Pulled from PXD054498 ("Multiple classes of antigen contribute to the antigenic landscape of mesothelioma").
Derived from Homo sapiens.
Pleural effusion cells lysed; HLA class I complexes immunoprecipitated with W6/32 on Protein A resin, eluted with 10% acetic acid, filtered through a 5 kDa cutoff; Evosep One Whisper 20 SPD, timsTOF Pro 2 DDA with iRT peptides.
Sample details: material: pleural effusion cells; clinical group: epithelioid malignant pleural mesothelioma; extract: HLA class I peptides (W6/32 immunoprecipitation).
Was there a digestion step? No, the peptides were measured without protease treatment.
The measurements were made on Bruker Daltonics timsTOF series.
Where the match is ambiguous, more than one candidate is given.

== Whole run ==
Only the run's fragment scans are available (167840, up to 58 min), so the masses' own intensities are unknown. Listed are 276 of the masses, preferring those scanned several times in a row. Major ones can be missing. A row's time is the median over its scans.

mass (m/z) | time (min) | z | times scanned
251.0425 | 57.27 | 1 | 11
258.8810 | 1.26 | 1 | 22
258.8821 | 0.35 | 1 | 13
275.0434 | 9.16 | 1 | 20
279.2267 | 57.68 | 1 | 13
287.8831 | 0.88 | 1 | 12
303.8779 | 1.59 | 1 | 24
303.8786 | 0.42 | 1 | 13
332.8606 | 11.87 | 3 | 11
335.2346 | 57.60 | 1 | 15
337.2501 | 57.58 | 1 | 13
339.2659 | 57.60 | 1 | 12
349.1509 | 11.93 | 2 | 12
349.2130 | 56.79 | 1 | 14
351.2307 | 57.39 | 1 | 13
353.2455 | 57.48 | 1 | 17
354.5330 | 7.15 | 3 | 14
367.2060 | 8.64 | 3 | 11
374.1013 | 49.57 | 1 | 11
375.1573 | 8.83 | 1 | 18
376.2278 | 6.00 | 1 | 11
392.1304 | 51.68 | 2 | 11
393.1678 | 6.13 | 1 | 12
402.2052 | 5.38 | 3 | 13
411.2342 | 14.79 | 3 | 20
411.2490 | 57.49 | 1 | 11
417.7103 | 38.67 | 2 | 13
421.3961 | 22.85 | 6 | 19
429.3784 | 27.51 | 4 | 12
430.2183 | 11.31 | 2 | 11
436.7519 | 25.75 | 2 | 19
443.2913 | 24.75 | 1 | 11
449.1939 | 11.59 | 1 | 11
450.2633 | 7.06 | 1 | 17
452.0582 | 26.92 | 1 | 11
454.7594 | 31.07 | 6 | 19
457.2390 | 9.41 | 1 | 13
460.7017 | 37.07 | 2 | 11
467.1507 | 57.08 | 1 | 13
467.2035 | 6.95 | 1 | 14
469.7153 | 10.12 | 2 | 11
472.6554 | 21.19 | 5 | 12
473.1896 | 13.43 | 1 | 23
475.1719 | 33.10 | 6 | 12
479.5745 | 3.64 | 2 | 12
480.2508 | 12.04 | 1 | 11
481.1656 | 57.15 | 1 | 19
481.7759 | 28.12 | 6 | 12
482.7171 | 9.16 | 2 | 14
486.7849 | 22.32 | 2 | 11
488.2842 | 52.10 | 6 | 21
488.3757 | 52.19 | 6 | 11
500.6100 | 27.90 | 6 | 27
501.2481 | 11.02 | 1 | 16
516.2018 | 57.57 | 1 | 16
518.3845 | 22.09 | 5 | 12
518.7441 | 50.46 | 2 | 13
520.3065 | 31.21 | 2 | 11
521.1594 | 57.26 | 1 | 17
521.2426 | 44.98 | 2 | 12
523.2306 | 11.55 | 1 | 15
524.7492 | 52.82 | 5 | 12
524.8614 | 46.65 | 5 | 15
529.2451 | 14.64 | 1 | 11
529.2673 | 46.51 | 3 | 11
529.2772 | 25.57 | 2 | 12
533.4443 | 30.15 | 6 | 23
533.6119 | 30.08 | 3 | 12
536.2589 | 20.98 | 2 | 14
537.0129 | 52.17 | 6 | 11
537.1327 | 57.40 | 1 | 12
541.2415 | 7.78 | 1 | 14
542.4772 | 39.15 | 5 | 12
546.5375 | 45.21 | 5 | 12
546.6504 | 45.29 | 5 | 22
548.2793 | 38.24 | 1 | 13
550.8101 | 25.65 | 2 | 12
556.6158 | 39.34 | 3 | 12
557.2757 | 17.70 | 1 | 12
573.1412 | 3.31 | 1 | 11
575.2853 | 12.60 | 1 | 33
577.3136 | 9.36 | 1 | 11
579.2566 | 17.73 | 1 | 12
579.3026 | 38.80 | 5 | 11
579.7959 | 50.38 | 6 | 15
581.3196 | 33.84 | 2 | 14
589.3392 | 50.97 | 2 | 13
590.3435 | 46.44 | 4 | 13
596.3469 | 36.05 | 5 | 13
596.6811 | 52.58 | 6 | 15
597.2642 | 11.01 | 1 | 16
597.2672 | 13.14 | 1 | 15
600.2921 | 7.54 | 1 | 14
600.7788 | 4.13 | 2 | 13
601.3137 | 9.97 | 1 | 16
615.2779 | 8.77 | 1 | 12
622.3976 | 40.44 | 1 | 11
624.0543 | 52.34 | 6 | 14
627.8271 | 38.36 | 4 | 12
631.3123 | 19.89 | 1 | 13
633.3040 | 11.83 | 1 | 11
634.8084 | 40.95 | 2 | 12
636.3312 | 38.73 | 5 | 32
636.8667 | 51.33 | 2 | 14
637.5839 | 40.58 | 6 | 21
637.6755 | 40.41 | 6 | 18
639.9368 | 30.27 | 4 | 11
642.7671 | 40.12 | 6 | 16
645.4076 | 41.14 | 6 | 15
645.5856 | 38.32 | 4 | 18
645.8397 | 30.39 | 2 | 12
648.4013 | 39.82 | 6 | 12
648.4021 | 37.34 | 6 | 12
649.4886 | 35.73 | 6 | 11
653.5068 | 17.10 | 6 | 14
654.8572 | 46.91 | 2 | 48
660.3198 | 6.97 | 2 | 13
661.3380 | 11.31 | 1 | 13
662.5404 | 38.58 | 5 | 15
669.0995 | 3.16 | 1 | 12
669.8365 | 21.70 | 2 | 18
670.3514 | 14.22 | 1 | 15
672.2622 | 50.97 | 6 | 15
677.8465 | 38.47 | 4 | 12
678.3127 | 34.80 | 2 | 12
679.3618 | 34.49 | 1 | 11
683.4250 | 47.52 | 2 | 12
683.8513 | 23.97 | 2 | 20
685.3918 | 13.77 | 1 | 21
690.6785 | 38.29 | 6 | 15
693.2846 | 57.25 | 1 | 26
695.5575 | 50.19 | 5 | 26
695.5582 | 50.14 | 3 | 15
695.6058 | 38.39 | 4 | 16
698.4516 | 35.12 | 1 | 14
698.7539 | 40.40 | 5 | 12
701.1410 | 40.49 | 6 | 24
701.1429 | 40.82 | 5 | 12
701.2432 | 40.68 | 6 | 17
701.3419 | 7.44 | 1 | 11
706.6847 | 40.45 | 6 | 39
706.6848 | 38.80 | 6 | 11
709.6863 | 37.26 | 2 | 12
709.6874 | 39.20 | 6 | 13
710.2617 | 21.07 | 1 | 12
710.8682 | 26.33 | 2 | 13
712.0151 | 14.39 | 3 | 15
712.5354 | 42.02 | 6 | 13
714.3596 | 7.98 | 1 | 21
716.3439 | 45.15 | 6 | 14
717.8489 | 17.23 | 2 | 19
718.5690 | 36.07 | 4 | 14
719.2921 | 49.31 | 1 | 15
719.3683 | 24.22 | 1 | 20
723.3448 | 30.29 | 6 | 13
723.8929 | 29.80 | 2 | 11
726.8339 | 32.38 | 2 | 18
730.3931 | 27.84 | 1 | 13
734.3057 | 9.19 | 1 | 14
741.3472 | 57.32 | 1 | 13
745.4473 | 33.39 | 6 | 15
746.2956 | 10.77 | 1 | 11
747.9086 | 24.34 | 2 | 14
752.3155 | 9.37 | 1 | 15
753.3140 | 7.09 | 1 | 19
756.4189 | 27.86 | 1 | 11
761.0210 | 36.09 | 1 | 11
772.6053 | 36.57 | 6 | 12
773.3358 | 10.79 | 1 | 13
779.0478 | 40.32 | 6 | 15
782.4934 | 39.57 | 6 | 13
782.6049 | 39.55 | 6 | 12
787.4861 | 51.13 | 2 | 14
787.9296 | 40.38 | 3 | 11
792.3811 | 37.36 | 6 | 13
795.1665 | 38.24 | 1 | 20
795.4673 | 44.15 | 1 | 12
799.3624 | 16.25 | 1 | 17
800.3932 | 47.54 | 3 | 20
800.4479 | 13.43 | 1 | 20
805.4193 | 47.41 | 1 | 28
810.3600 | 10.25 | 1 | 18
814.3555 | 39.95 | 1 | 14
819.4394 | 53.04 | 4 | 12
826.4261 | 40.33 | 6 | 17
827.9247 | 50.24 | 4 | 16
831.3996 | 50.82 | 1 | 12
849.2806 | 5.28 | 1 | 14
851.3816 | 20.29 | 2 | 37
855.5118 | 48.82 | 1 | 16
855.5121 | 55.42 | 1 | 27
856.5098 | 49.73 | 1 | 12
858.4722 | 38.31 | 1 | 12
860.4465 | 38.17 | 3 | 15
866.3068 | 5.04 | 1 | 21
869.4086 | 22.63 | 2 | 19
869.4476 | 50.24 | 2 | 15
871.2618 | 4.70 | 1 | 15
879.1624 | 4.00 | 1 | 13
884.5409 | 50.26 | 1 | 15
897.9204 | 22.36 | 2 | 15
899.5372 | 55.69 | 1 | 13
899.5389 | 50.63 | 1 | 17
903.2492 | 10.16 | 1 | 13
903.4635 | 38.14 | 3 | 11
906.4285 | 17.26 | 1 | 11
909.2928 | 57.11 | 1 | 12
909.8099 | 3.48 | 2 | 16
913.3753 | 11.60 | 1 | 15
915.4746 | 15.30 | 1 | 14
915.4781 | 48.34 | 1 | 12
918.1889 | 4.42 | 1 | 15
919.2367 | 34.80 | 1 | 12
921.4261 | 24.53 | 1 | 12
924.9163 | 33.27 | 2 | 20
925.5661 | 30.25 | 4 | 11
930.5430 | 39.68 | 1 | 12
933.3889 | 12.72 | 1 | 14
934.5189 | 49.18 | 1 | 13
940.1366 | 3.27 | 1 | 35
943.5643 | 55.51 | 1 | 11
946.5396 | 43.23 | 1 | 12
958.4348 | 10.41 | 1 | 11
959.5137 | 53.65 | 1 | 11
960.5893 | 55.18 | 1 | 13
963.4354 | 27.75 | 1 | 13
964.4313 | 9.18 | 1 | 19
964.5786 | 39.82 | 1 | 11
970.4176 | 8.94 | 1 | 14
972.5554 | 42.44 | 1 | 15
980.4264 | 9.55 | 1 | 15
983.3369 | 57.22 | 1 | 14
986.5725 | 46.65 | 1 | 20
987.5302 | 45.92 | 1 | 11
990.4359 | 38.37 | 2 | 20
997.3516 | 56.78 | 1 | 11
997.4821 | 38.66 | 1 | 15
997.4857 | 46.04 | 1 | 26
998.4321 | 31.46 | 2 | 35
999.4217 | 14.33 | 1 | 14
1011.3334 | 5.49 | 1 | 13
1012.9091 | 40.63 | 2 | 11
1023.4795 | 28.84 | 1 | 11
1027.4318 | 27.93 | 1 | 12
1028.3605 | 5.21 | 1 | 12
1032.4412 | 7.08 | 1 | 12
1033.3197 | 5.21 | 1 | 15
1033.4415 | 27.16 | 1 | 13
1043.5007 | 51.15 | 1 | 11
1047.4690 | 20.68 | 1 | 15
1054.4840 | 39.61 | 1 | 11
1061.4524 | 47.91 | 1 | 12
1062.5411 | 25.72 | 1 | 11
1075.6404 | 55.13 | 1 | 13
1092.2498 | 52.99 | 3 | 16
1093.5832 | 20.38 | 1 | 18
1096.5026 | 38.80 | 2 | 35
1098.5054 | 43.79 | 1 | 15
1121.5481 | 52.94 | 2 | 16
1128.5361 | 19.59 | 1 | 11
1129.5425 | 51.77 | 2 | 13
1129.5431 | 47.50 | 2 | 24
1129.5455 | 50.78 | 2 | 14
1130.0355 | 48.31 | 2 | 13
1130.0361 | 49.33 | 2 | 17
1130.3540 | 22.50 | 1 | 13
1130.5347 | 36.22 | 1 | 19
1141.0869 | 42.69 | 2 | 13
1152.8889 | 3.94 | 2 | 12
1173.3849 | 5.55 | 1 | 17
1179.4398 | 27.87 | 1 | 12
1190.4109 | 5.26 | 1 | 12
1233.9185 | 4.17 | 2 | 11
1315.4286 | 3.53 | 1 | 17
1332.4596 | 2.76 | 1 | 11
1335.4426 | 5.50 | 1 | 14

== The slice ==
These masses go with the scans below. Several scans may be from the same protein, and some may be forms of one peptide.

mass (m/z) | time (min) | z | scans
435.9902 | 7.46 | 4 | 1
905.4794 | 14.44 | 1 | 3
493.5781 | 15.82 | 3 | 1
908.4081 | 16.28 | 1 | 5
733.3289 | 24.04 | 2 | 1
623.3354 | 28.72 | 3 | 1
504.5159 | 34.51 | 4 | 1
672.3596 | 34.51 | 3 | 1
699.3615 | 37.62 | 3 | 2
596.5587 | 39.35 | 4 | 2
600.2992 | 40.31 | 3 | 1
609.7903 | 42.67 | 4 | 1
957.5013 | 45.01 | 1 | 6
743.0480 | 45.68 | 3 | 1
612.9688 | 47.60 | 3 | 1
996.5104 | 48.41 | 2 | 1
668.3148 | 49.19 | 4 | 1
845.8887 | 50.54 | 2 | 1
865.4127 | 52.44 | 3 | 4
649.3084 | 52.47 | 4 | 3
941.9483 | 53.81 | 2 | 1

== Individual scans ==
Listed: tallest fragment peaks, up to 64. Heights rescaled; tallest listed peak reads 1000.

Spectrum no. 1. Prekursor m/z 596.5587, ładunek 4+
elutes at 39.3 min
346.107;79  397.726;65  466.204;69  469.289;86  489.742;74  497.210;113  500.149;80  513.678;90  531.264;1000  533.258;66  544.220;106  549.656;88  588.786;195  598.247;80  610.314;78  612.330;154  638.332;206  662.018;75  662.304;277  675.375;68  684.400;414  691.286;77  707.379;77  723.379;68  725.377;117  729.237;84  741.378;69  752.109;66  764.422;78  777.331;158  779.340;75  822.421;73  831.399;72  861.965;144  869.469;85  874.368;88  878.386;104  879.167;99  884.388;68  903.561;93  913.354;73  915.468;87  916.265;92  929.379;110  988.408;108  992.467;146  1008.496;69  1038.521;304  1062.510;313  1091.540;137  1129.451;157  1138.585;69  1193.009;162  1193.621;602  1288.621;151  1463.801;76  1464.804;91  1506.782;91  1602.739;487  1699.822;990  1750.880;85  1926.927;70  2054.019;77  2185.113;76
Best hit: SQLQKVPPEWKALTDMPQMR (0.99)
Annotation:
y4+	531.264
b10-NH3++	588.786
int(PPEWK)	638.332
y5+	662.304
b6+	684.400
y18+++	723.379
b7-NH3+	764.422
y6+	777.331
y7+	878.386
y9+	1062.510
b10+	1193.621
y13+	1602.739
y14+	1699.822
y16+	1926.927

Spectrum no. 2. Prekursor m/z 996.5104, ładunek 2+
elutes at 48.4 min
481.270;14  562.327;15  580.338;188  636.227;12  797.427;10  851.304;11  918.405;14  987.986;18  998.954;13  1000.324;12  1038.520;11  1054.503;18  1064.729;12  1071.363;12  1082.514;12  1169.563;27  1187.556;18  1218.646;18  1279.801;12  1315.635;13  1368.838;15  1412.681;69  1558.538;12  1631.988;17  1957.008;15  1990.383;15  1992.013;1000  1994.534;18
Best hit: (pyro)-QLQKVPPEWKALTDMPQ (0.60); else other (0.40)
Annotation:
b4+	481.270
b5-H2O+	562.327
b5+	580.338
p-NH3++	987.986
y11+	1315.635
y12+	1412.681
p+	1992.013

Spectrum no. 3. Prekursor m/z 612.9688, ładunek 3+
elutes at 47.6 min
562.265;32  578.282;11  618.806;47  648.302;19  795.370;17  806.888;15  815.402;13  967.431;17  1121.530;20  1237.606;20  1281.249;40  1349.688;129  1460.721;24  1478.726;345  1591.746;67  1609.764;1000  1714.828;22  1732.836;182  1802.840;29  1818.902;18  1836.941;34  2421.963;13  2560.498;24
Best hit: NIMEILRGDFSSANNR (0.99)
Annotation:
y10++	562.265
y11++	618.806
y6+	648.302
y7+	795.370
y12+	1349.688
y13-H2O+	1460.721
y13+	1478.726
y14-H2O+	1591.746
y14+	1609.764

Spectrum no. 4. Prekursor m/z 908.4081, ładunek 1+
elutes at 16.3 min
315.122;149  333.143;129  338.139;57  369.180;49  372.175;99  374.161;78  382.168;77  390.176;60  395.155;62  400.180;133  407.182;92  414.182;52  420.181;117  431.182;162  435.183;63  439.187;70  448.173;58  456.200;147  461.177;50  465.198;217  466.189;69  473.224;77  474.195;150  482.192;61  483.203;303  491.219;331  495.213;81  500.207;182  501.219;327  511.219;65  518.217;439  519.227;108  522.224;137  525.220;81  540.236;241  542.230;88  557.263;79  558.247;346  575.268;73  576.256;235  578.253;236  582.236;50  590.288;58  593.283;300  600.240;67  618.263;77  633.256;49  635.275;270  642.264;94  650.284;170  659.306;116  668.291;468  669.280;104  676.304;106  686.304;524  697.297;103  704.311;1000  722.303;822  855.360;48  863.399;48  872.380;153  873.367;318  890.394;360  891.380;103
Best hit: SVSGSTGQW (0.99)
Annotation:
y2+	333.143
int(STGQ)	374.161
y3+	390.176
b5-H2O+	400.180
y4-NH3+	474.195
y4+	491.219
b6-H2O+	501.219
b6+	519.227
b7-H2O+	558.247
b7+	576.256
y5+	578.253
y6+	635.275
b8-H2O+	686.304
b8+	704.311
y7+	722.303
p-H2O+	890.394
p-NH3+	891.380

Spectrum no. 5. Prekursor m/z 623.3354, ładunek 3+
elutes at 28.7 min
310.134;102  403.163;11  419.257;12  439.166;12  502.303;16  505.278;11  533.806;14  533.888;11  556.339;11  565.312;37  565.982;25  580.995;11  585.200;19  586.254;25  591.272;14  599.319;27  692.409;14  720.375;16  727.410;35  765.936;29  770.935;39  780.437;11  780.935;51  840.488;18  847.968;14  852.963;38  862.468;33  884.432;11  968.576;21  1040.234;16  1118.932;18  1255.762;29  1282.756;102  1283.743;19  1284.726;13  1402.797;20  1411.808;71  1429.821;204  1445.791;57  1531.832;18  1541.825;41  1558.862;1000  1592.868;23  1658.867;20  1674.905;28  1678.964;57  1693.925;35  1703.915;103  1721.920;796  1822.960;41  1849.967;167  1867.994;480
Best hit: TNRINKLKNSLFEYQ (0.99)
Annotation:
y2+	310.134
y3+	439.166
y4+	586.254
b5+	599.319
b6+	727.410
b13-H2O++	770.935
b7+	840.488
b14-NH3++	852.963
b8+	968.576
b11+	1282.756
b11+ isotope	1283.743
b11+ 2nd isotope	1284.726
b12-H2O+	1411.808
b12+	1429.821
b13-NH3+	1541.825
b13+	1558.862
a14+	1693.925
b14-H2O+	1703.915
b14+	1721.920
p+	1867.994

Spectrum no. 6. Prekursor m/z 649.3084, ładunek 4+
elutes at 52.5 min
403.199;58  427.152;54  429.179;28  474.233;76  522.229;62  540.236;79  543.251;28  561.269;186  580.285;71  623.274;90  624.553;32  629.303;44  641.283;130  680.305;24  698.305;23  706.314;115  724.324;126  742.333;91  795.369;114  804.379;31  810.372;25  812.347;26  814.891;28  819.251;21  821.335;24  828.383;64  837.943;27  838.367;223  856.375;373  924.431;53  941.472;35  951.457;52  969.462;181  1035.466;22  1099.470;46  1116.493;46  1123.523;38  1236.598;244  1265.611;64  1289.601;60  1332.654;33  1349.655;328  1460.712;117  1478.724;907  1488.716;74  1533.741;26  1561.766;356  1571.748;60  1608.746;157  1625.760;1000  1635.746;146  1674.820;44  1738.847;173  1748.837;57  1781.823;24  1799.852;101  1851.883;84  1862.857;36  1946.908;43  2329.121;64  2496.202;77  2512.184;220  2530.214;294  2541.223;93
Best hit: DSHSLTTNIM(ox)EILRGDFSSANNR (0.99)
Annotation:
y3+	403.199
b4+	427.152
y4+	474.233
b5-H2O+	522.229
b5+	540.236
y5-H2O+	543.251
y5+	561.269
y15+++	580.285
b11++	623.274
b6+	641.283
b7-H2O+	724.324
b7+	742.333
y7+	795.369
y14-H2O++	804.379
a8+	828.383
b8-H2O+	838.367
b8+	856.375
a9+	941.472
b9-H2O+	951.457
b9+	969.462
b10-NH3+	1099.470
b10+	1116.493
y10+	1123.523
y11+	1236.598
y12-NH3+	1332.654
y13-H2O+	1460.712
y13+	1478.724
y14-CH4SO+	1561.766
y14-NH3+	1608.746
y14+	1625.760
y15+	1738.847
b16-H2O+	1781.823
b16+	1799.852
b17+	1946.908

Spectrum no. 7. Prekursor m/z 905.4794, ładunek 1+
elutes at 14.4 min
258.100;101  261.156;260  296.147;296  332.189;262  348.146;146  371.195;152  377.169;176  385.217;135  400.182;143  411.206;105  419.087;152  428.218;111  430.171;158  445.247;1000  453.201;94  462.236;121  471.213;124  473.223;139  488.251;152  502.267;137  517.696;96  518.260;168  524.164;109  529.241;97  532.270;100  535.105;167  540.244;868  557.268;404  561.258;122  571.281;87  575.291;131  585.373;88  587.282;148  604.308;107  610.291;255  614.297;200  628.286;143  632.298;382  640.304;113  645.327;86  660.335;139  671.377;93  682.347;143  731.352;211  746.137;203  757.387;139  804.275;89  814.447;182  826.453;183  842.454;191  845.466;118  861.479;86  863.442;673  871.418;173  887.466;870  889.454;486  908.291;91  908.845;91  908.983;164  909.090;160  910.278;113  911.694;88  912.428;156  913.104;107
Best hit: FLAEGGGVR (0.99)
Annotation:
b2+	261.156
b3+	332.189
y4-NH3+	371.195
y5-NH3+	428.218
y5+	445.247
b5+	518.260
b6-H2O+	557.268
b6+	575.291
a7+	604.308
b7-H2O+	614.297
y7-NH3+	628.286
b7+	632.298
y7+	645.327
b8+	731.352
p-H2O+	887.466

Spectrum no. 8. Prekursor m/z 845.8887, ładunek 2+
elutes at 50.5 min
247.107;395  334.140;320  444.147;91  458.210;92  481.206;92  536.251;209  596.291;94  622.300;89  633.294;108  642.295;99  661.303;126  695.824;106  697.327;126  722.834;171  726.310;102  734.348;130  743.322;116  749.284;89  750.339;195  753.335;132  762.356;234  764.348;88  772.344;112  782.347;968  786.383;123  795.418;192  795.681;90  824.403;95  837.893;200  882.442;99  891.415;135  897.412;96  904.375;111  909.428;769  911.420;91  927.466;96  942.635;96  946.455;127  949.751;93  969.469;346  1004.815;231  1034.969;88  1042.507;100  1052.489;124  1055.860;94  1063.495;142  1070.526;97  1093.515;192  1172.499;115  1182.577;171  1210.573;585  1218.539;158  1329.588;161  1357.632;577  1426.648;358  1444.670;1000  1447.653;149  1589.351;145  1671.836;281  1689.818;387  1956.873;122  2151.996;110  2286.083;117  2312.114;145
Best hit: DTASTGKTFPGFFSPM (0.90)
Annotation:
y2+	247.107
y3+	334.140
y4+	481.206
int(PGFFS)	536.251
int(PGFFSP)	633.294
b7+	661.303
b14++	722.834
b8+	762.356
y7+	782.347
b9-H2O+	891.415
b9+	909.428
b11+	1063.495
a12+	1182.577
b12+	1210.573
b13+	1357.632
b14-H2O+	1426.648
b14+	1444.670

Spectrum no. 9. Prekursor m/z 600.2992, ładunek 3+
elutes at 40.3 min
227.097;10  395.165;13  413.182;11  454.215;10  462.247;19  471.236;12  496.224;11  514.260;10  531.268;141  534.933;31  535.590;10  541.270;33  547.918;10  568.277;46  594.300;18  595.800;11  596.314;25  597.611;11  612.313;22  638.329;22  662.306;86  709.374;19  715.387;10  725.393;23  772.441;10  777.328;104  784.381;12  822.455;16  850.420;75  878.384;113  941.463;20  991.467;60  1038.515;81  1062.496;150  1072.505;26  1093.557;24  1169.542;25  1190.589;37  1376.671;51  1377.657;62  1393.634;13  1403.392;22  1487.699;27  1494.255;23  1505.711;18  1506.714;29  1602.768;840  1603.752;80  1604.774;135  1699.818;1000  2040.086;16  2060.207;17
Compared with scan 1, this peptide measures about 584.33 Da lighter. The peaks in common include that scan's y4+, y5+, y6+, y7+, y9+, y13+ and y14+.
Best hit: VPPEWKALTDMPQMR (0.99)
Annotation:
int(PE)	227.097
int(PEW-H2O)	395.165
int(PEW)	413.182
y4+	531.268
y13+++	534.933
int(PEWK)	541.270
p-H2O+++	594.300
y10++	595.800
int(PEWKA)	612.313
int(PPEWK)	638.329
y5+	662.306
int(PEWKAL)	725.393
y6+	777.328
y14++	850.420
y7+	878.384
y8+	991.467
y9+	1062.496
y10+	1190.589
y11+	1376.671
y11+ isotope	1377.657
y12-H2O+	1487.699
y12+	1505.711
y12+ isotope	1506.714
y13+	1602.768
y13+ isotope	1603.752
y13+ 2nd isotope	1604.774
y14+	1699.818

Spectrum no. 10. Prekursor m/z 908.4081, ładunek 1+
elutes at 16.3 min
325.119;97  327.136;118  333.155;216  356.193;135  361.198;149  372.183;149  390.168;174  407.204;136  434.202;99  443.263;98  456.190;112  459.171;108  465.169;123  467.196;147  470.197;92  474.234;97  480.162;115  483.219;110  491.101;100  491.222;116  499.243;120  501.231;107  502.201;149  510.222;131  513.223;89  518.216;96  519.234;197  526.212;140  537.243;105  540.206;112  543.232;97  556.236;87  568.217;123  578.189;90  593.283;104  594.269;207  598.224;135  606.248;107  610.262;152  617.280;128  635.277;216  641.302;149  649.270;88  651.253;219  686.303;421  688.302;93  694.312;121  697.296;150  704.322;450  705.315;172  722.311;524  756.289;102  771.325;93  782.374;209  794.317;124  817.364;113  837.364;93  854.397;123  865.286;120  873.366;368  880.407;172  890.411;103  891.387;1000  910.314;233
Same precursor as scan 4 and at about the same time. Shared peaks include that scan's b6+, b8+, y3+, y4+, y6+ and y7+.
Best hit: SVSGSTGQW (0.99)
Annotation:
y2+	333.155
y3+	390.168
y4+	491.222
b6-H2O+	501.231
b6+	519.234
y6-H2O+	617.280
y6+	635.277
b8-H2O+	686.303
b8+	704.322
b8+ isotope	705.315
y7+	722.311
p-H2O+	890.411
p-NH3+	891.387

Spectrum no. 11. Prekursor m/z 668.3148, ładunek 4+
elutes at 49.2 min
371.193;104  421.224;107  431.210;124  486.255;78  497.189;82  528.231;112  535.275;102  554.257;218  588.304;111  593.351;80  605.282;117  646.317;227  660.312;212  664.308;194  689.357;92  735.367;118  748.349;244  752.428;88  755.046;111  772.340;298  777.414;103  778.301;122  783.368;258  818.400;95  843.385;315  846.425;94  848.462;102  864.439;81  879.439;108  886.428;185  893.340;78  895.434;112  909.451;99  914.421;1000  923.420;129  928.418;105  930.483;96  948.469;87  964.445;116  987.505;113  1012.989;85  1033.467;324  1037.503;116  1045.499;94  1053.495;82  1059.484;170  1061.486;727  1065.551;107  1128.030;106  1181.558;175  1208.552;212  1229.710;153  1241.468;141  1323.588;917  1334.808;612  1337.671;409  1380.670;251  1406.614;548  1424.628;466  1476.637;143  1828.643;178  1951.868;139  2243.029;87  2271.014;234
Best hit: HRHPDEAAFFDTASTGKTFPGFFS (0.99)
Annotation:
b3+	431.210
b14+++	528.231
y5+	554.257
y11++	588.304
b13++	748.349
b6+	772.340
b14-NH3++	783.368
b7+	843.385
a8+	886.428
b8+	914.421
y8+	930.483
y9+	987.505
b9+	1061.486
b10+	1208.552
b11+	1323.588
b12-H2O+	1406.614
b12+	1424.628
b18-H2O+	1951.868
a21+	2243.029
b21+	2271.014

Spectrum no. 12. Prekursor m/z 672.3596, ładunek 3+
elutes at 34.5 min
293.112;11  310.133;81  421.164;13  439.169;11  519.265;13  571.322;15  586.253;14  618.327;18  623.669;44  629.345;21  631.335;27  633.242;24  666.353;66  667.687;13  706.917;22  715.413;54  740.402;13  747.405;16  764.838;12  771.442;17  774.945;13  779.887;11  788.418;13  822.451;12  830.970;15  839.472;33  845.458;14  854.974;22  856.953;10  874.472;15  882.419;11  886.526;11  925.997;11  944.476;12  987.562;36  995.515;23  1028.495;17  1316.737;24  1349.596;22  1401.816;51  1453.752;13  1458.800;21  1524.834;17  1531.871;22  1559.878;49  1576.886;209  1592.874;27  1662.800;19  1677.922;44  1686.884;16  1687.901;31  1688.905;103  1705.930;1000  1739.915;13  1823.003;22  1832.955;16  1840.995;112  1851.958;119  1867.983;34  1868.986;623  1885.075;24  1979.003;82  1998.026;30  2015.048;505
Relative to scan 5, the neutral mass is about 147.07 Da heavier. Shared peaks include scan 5's y2+, y3+ and y4+. Moved by the same mass: that scan's b6+ to 874.472 (b7+ here), b7+ to 987.562 (b8+ here), b12+ to 1576.886 (b13+ here), b13+ to 1705.930 (b14+ here), b14+ to 1868.986 (b15+ here).
Best hit: FTNRINKLKNSLFEYQ (0.99)
Annotation:
y2-NH3+	293.112
y2+	310.133
y3-H2O+	421.164
y3+	439.169
b4+	519.265
y4+	586.253
p-H2O+++	666.353
b12++	715.413
y12-NH3++	740.402
b7+	874.472
b15-H2O++	925.997
b8+	987.562
y8+	1028.495
b11+	1316.737
b13-NH3+	1559.878
b13+	1576.886
a14+	1677.922
b14-H2O+	1687.901
b14-NH3+	1688.905
b14+	1705.930
a15+	1840.995
b15-NH3+	1851.958
y15+	1867.983
b15+	1868.986
p+	2015.048

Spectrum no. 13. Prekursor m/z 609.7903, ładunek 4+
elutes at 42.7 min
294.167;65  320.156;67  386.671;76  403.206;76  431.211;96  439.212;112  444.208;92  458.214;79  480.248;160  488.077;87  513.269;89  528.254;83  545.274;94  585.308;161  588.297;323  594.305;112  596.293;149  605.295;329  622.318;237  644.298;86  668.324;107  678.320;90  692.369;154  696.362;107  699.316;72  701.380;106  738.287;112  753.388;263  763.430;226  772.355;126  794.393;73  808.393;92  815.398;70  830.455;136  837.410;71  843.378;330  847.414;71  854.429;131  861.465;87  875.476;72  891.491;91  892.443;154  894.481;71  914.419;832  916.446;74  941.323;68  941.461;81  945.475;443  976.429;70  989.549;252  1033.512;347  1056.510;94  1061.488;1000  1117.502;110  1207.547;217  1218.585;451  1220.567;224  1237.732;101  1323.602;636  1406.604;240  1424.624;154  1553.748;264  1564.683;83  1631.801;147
Compared with scan 11, this peptide measures about 234.10 Da lighter. The peaks in common include scan 11's b3+, b6+, b7+, b8+, b9+, b11+ and b12+. Moved by the same mass: that scan's y5+ to 320.156 (y3+ here).
Best hit: HRHPDEAAFFDTASTGKTFPGF (0.99)
Annotation:
b2+	294.167
y3+	320.156
b6++	386.671
b3+	431.211
b14+++	528.254
p-H2O++++	605.295
y6+	696.362
y7+	753.388
b6+	772.355
y8-NH3+	837.410
b7+	843.378
y8+	854.429
b8+	914.419
y9+	941.461
b18-H2O++	976.429
b9+	1061.488
b11+	1323.602
b12-H2O+	1406.604
b12+	1424.624
b14-H2O+	1564.683

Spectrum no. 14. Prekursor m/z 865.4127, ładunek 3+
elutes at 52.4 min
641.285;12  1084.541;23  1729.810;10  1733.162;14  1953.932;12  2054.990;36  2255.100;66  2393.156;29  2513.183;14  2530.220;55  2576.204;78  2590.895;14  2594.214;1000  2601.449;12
Best hit: DSHSLTTNIM(ox)EILRGDFSSANNR (0.60); else other (0.40)
Annotation:
b6+	641.285
y19++	1084.541
y17+	1953.932
y18+	2054.990
y20+	2255.100
p+	2594.214

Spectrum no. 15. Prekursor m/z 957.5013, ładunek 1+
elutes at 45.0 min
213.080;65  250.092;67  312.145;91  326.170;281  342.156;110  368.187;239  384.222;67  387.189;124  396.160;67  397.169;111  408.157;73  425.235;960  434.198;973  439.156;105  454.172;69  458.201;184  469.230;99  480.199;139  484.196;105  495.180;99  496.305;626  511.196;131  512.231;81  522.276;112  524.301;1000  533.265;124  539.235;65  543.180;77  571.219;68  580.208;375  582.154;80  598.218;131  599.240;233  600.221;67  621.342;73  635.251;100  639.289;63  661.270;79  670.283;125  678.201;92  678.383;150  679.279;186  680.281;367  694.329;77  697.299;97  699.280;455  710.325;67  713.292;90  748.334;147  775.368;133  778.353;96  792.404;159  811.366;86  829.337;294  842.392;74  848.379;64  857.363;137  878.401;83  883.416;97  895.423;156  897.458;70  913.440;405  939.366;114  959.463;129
Best hit: VPDLVPGNF (0.99)
Annotation:
b3+	312.145
int(PDL)	326.170
int(VPGN)	368.187
b4+	425.235
y4+	434.198
a5+	496.305
b5+	524.301
y5+	533.265
b6+	621.342
b7+	678.383
b8-NH3+	775.368
b8+	792.404

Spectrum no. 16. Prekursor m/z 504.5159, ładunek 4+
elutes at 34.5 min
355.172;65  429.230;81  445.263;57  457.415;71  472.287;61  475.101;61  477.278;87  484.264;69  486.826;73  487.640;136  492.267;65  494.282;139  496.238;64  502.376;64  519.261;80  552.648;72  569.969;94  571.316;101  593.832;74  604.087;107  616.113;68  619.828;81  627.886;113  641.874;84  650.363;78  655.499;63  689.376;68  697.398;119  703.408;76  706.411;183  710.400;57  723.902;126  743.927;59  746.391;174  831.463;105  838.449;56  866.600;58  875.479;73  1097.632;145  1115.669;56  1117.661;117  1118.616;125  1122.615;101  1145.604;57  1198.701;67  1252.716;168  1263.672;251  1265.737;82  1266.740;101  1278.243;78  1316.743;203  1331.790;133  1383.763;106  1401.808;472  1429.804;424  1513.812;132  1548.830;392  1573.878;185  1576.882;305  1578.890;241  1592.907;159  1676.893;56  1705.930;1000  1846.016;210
Same neutral mass as scan 12, in a different charge state and at about the same time. The peaks in common include that scan's b4+, b11+, b13+ and b14+.
Best hit: FTNRINKLKNSLFEYQ (0.99)
Annotation:
b7-NH3++	429.230
b12+++	477.278
b8++	494.282
b4+	519.261
b11-NH3++	650.363
b12-H2O++	706.411
b6+	746.391
y14-NH3++	875.479
b9-H2O+	1097.632
b9+	1115.669
b11+	1316.743
y11+	1383.763
a12+	1401.808
b12+	1429.804
b13+	1576.882
b14+	1705.930

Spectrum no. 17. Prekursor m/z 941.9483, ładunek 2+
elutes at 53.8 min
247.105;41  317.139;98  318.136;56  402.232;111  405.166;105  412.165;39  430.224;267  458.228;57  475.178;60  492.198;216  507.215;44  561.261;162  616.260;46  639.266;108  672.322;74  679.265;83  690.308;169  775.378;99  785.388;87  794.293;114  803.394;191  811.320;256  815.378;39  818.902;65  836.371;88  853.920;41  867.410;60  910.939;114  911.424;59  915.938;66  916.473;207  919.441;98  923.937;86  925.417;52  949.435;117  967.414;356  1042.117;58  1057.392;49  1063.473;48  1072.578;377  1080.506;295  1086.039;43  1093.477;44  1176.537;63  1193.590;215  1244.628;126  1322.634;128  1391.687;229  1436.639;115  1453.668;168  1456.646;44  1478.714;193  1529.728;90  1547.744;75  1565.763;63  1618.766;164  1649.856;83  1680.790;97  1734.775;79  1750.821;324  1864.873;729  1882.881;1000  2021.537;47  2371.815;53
Best hit: TTNIMEILRGDFSSANN (0.99)
Annotation:
y2+	247.105
b3+	317.139
y3+	318.136
a4+	402.232
y4+	405.166
b4+	430.224
y5-NH3+	475.178
y5+	492.198
b5+	561.261
y6+	639.266
b6+	690.308
y14-NH3++	775.378
b7-H2O+	785.388
y8-NH3+	794.293
b7+	803.394
y8+	811.320
b15++	818.902
b16-NH3++	867.410
b8+	916.473
y9-H2O+	949.435
y9+	967.414
y10-NH3+	1063.473
b9+	1072.578
y10+	1080.506
y11-NH3+	1176.537
y11+	1193.590
b11+	1244.628
y12+	1322.634
b12+	1391.687
y13-NH3+	1436.639
y13+	1453.668
b13+	1478.714
b14-H2O+	1547.744
b14+	1565.763
b15-H2O+	1618.766
y15+	1680.790
b16+	1750.821
p+	1882.881

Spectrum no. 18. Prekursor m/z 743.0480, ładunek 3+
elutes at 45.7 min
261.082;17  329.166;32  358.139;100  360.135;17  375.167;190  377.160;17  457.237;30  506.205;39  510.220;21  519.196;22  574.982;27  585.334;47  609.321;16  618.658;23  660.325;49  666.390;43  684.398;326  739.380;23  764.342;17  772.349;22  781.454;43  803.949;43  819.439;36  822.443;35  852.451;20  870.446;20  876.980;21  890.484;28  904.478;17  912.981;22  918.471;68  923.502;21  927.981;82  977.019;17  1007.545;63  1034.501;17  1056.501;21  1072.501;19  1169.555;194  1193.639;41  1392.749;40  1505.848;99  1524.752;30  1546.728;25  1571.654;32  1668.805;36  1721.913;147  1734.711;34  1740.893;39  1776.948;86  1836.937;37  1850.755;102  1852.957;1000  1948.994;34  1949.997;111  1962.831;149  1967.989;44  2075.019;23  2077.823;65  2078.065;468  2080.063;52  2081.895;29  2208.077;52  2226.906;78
Best hit: SQLQKVPPEWKALTDMPQM (0.99)
Annotation:
y3-NH3+	358.139
y3+	375.167
b4+	457.237
y4+	506.205
b5+	585.334
b6-H2O+	666.390
b6+	684.398
b7+	781.454
b14++	803.949
b15-H2O++	852.451
b16-NH3++	918.471
b9+	1007.545
y9+	1034.501
b10+	1193.639
b12+	1392.749
b13+	1505.848
b15+	1721.913
b16+	1852.957
b17+	1949.997
b18+	2078.065
Probable co-eluting peptide: FDLDYDFQRDYYDRMY, charge 3, m/z 742.31; its peaks: y11+ 1571.654, y12+ 1734.711, y14+ 1962.831, y15+ 2077.823

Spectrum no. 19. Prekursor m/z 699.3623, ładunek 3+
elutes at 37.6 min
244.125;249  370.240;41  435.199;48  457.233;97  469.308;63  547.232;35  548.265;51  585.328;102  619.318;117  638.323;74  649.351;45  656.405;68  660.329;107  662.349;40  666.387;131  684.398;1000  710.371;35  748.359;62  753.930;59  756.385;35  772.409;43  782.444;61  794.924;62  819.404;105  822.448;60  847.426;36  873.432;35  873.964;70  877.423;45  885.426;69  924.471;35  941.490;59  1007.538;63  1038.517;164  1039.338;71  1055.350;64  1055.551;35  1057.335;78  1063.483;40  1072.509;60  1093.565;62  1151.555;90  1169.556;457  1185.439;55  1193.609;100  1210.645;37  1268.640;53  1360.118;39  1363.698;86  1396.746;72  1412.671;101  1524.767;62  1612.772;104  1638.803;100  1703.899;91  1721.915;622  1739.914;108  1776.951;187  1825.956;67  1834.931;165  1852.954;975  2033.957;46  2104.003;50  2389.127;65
Relative to scan 18, this peptide measures about 131.06 Da lighter. The peaks in common include scan 18's b4+, b5+, b6+, b9+, b15+ and b16+.
Best hit: SQLQKVPPEWKALTDMPQ (0.90)
Annotation:
y2+	244.125
int(LQK)	370.240
b4+	457.233
int(LQKV)	469.308
b5+	585.328
int(PPEWK)	638.323
a6+	656.405
b6-H2O+	666.387
b6+	684.398
y13++	756.385
b14-H2O++	794.924
y8-H2O+	885.426
b9+	1007.538
y9-NH3+	1072.509
b10+	1193.609
y12+	1412.671
b15-H2O+	1703.899
b15+	1721.915
b16-H2O+	1834.931
b16+	1852.954

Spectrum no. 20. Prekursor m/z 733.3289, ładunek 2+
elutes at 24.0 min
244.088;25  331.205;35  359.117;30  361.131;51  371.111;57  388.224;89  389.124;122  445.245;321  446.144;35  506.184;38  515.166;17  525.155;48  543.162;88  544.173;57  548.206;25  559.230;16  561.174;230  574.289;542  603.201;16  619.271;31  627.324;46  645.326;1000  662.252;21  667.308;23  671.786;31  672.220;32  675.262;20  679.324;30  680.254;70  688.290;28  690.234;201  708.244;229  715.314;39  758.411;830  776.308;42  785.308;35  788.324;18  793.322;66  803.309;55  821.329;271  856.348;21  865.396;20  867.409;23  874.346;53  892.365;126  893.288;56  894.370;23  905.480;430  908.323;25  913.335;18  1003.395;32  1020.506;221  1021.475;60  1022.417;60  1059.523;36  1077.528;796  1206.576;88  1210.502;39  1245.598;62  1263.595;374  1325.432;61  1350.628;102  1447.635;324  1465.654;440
Against scan 7, this peptide measures about 560.17 Da heavier. The peaks in common include that scan's y5+ and y7+. Shifted by that mass: that scan's b2+ to 821.329 (b8+ here), b3+ to 892.365 (b9+ here).
Best hit: DSGEGDFLAEGGGVR (0.99)
Annotation:
int(GEG)	244.088
y3+	331.205
int(GEGD)	359.117
a4+	361.131
b4-H2O+	371.111
y4+	388.224
b4+	389.124
y5+	445.245
b5+	446.144
b6-H2O+	543.162
b6-H2O+ isotope	544.173
b6+	561.174
y6+	574.289
y7-H2O+	627.324
y7+	645.326
y14-NH3++	667.308
a7+	680.254
b7-H2O+	690.234
b7+	708.244
y8+	758.411
a8+	793.322
b8-H2O+	803.309
b8+	821.329
b9-H2O+	874.346
b9+	892.365
y9+	905.480
b10-H2O+	1003.395
y10+	1020.506
y11-H2O+	1059.523
y11+	1077.528
y12+	1206.576
y13-H2O+	1245.598
y13+	1263.595
y14+	1350.628
p+	1465.654

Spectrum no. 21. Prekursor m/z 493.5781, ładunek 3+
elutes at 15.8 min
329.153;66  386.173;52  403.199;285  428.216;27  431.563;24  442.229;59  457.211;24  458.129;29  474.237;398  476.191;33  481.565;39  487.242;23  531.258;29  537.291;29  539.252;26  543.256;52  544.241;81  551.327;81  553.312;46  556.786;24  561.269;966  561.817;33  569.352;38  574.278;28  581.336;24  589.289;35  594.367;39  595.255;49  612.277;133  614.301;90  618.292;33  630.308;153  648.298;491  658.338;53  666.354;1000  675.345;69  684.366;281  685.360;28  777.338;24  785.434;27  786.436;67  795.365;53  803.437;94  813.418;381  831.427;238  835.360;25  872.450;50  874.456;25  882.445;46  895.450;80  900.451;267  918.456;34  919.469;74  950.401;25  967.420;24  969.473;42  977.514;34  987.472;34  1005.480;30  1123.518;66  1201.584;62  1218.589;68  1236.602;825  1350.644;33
Relative to scan 6, this peptide measures about 1115.49 Da lighter. Recurring here: that scan's y3+, y4+, y5+, y7+, y10+ and y11+. Shifted by that mass: scan 6's b16+ to 684.366 (b6+ here), b17+ to 831.427 (b7+ here).
Best hit: EILRGDFSSANNR (0.99)
Annotation:
int(RGD)	329.153
y3-NH3+	386.173
y3+	403.199
y4-NH3+	457.211
y4+	474.237
y5-H2O+	543.256
y5-NH3+	544.241
b5-H2O+	551.327
y5+	561.269
y6+	648.298
b6-H2O+	666.354
y12++	675.345
b6+	684.366
b6+ isotope	685.360
y7-H2O+	777.338
y7+	795.365
a7+	803.437
b7-H2O+	813.418
b7+	831.427
b8-H2O+	900.451
b8+	918.456
y9-NH3+	950.401
y9+	967.420
b9-H2O+	987.472
b9+	1005.480
y10+	1123.518
y11-H2O+	1218.589
y11+	1236.602

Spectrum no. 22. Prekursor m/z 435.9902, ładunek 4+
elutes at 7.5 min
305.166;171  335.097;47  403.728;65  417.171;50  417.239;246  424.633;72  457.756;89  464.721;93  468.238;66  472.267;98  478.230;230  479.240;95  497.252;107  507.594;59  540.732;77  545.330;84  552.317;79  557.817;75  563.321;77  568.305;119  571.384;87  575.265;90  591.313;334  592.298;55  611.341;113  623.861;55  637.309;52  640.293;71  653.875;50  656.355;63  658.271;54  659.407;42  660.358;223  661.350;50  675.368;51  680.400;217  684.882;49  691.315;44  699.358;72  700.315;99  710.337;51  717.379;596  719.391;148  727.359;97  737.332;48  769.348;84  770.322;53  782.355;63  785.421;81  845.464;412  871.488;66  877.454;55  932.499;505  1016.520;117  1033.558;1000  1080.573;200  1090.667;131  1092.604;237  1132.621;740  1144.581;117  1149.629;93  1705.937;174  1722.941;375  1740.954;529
Best hit: HTEKLVTSKGDKELR (0.99)
Annotation:
b5++	305.166
y3+	417.239
y8-H2O++	457.756
int(TEKL)	472.267
b4-H2O+	478.230
b4-H2O+ isotope	479.240
y4+	545.330
b5-H2O+	591.313
b5-NH3+	592.298
y5+	660.358
y5+ isotope	661.350
y6-H2O+	699.358
y6+	717.379
y7+	845.464
y8+	932.499
y9-NH3+	1016.520
y9+	1033.558
y10+	1132.621
p+	1740.954

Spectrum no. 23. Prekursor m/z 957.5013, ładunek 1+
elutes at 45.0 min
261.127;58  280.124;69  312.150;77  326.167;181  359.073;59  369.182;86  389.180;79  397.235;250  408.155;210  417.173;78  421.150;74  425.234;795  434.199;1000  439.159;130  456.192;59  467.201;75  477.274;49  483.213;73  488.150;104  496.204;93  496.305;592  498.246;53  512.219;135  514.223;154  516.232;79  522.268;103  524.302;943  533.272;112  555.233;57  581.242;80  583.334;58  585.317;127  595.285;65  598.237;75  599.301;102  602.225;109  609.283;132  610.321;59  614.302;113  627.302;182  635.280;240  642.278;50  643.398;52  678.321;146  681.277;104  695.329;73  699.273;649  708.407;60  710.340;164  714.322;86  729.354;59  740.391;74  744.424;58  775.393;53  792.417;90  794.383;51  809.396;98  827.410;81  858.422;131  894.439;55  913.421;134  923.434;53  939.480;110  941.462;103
Same precursor as scan 15 and at about the same time. The peaks in common include scan 15's b3+, b4+, b5+, b8+, y4+ and y5+.
Best hit: VPDLVPGNF (0.99)
Annotation:
y2+	280.124
b3+	312.150
int(PDL)	326.167
a4+	397.235
y4-NH3+	417.173
b4+	425.234
y4+	434.199
a5+	496.305
y5-NH3+	516.232
b5+	524.302
y5+	533.272
b8-NH3+	775.393
b8+	792.417
y8+	858.422
p-H2O+	939.480

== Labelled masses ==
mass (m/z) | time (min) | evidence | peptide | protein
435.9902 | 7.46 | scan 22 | HTEKLVTSKGDKELR | FGA
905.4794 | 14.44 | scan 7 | FLAEGGGVR | FGA
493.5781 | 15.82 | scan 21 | EILRGDFSSANNR | FGA
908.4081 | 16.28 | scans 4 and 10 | SVSGSTGQW | FGA
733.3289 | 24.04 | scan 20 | DSGEGDFLAEGGGVR | FGA
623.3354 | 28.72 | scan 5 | TNRINKLKNSLFEYQ | FGA
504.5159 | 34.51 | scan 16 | FTNRINKLKNSLFEYQ | FGA
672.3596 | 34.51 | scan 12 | FTNRINKLKNSLFEYQ | FGA
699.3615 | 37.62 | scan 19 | SQLQKVPPEWKALTDMPQ | FGA
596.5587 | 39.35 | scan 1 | SQLQKVPPEWKALTDMPQMR | FGA
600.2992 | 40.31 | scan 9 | VPPEWKALTDMPQMR | FGA
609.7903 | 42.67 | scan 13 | HRHPDEAAFFDTASTGKTFPGF | FGA
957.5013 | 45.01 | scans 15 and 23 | VPDLVPGNF | FGA
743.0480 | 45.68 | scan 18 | SQLQKVPPEWKALTDMPQM | FGA
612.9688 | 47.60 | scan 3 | NIMEILRGDFSSANNR | FGA
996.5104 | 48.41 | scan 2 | (pyro)-QLQKVPPEWKALTDMPQ (uncertain) | FGA, if the peptide is right
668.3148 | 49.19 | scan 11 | HRHPDEAAFFDTASTGKTFPGFFS | FGA
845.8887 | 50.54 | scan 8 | DTASTGKTFPGFFSPM | FGA
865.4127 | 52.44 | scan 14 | DSHSLTTNIM(ox)EILRGDFSSANNR (uncertain) | FGA, if the peptide is right
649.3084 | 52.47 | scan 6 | DSHSLTTNIM(ox)EILRGDFSSANNR | FGA
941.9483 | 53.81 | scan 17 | TTNIMEILRGDFSSANN | FGA

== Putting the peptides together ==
- Scans 1, 3, 4, 5, 6, 7, 8, 9, 10, 11, 12, 13, 15, 16, 17, 18, 19, 20, 21, 22 and 23: 18 peptides of Fibrinogen alpha chain (FGA, P02671). These scans cover residues 21-35, 81-96, 101-123, 229-237, 239-258, 378-386, 429-443 and 511-536 of its 866 residues. Scans 2 and 14 may belong here too.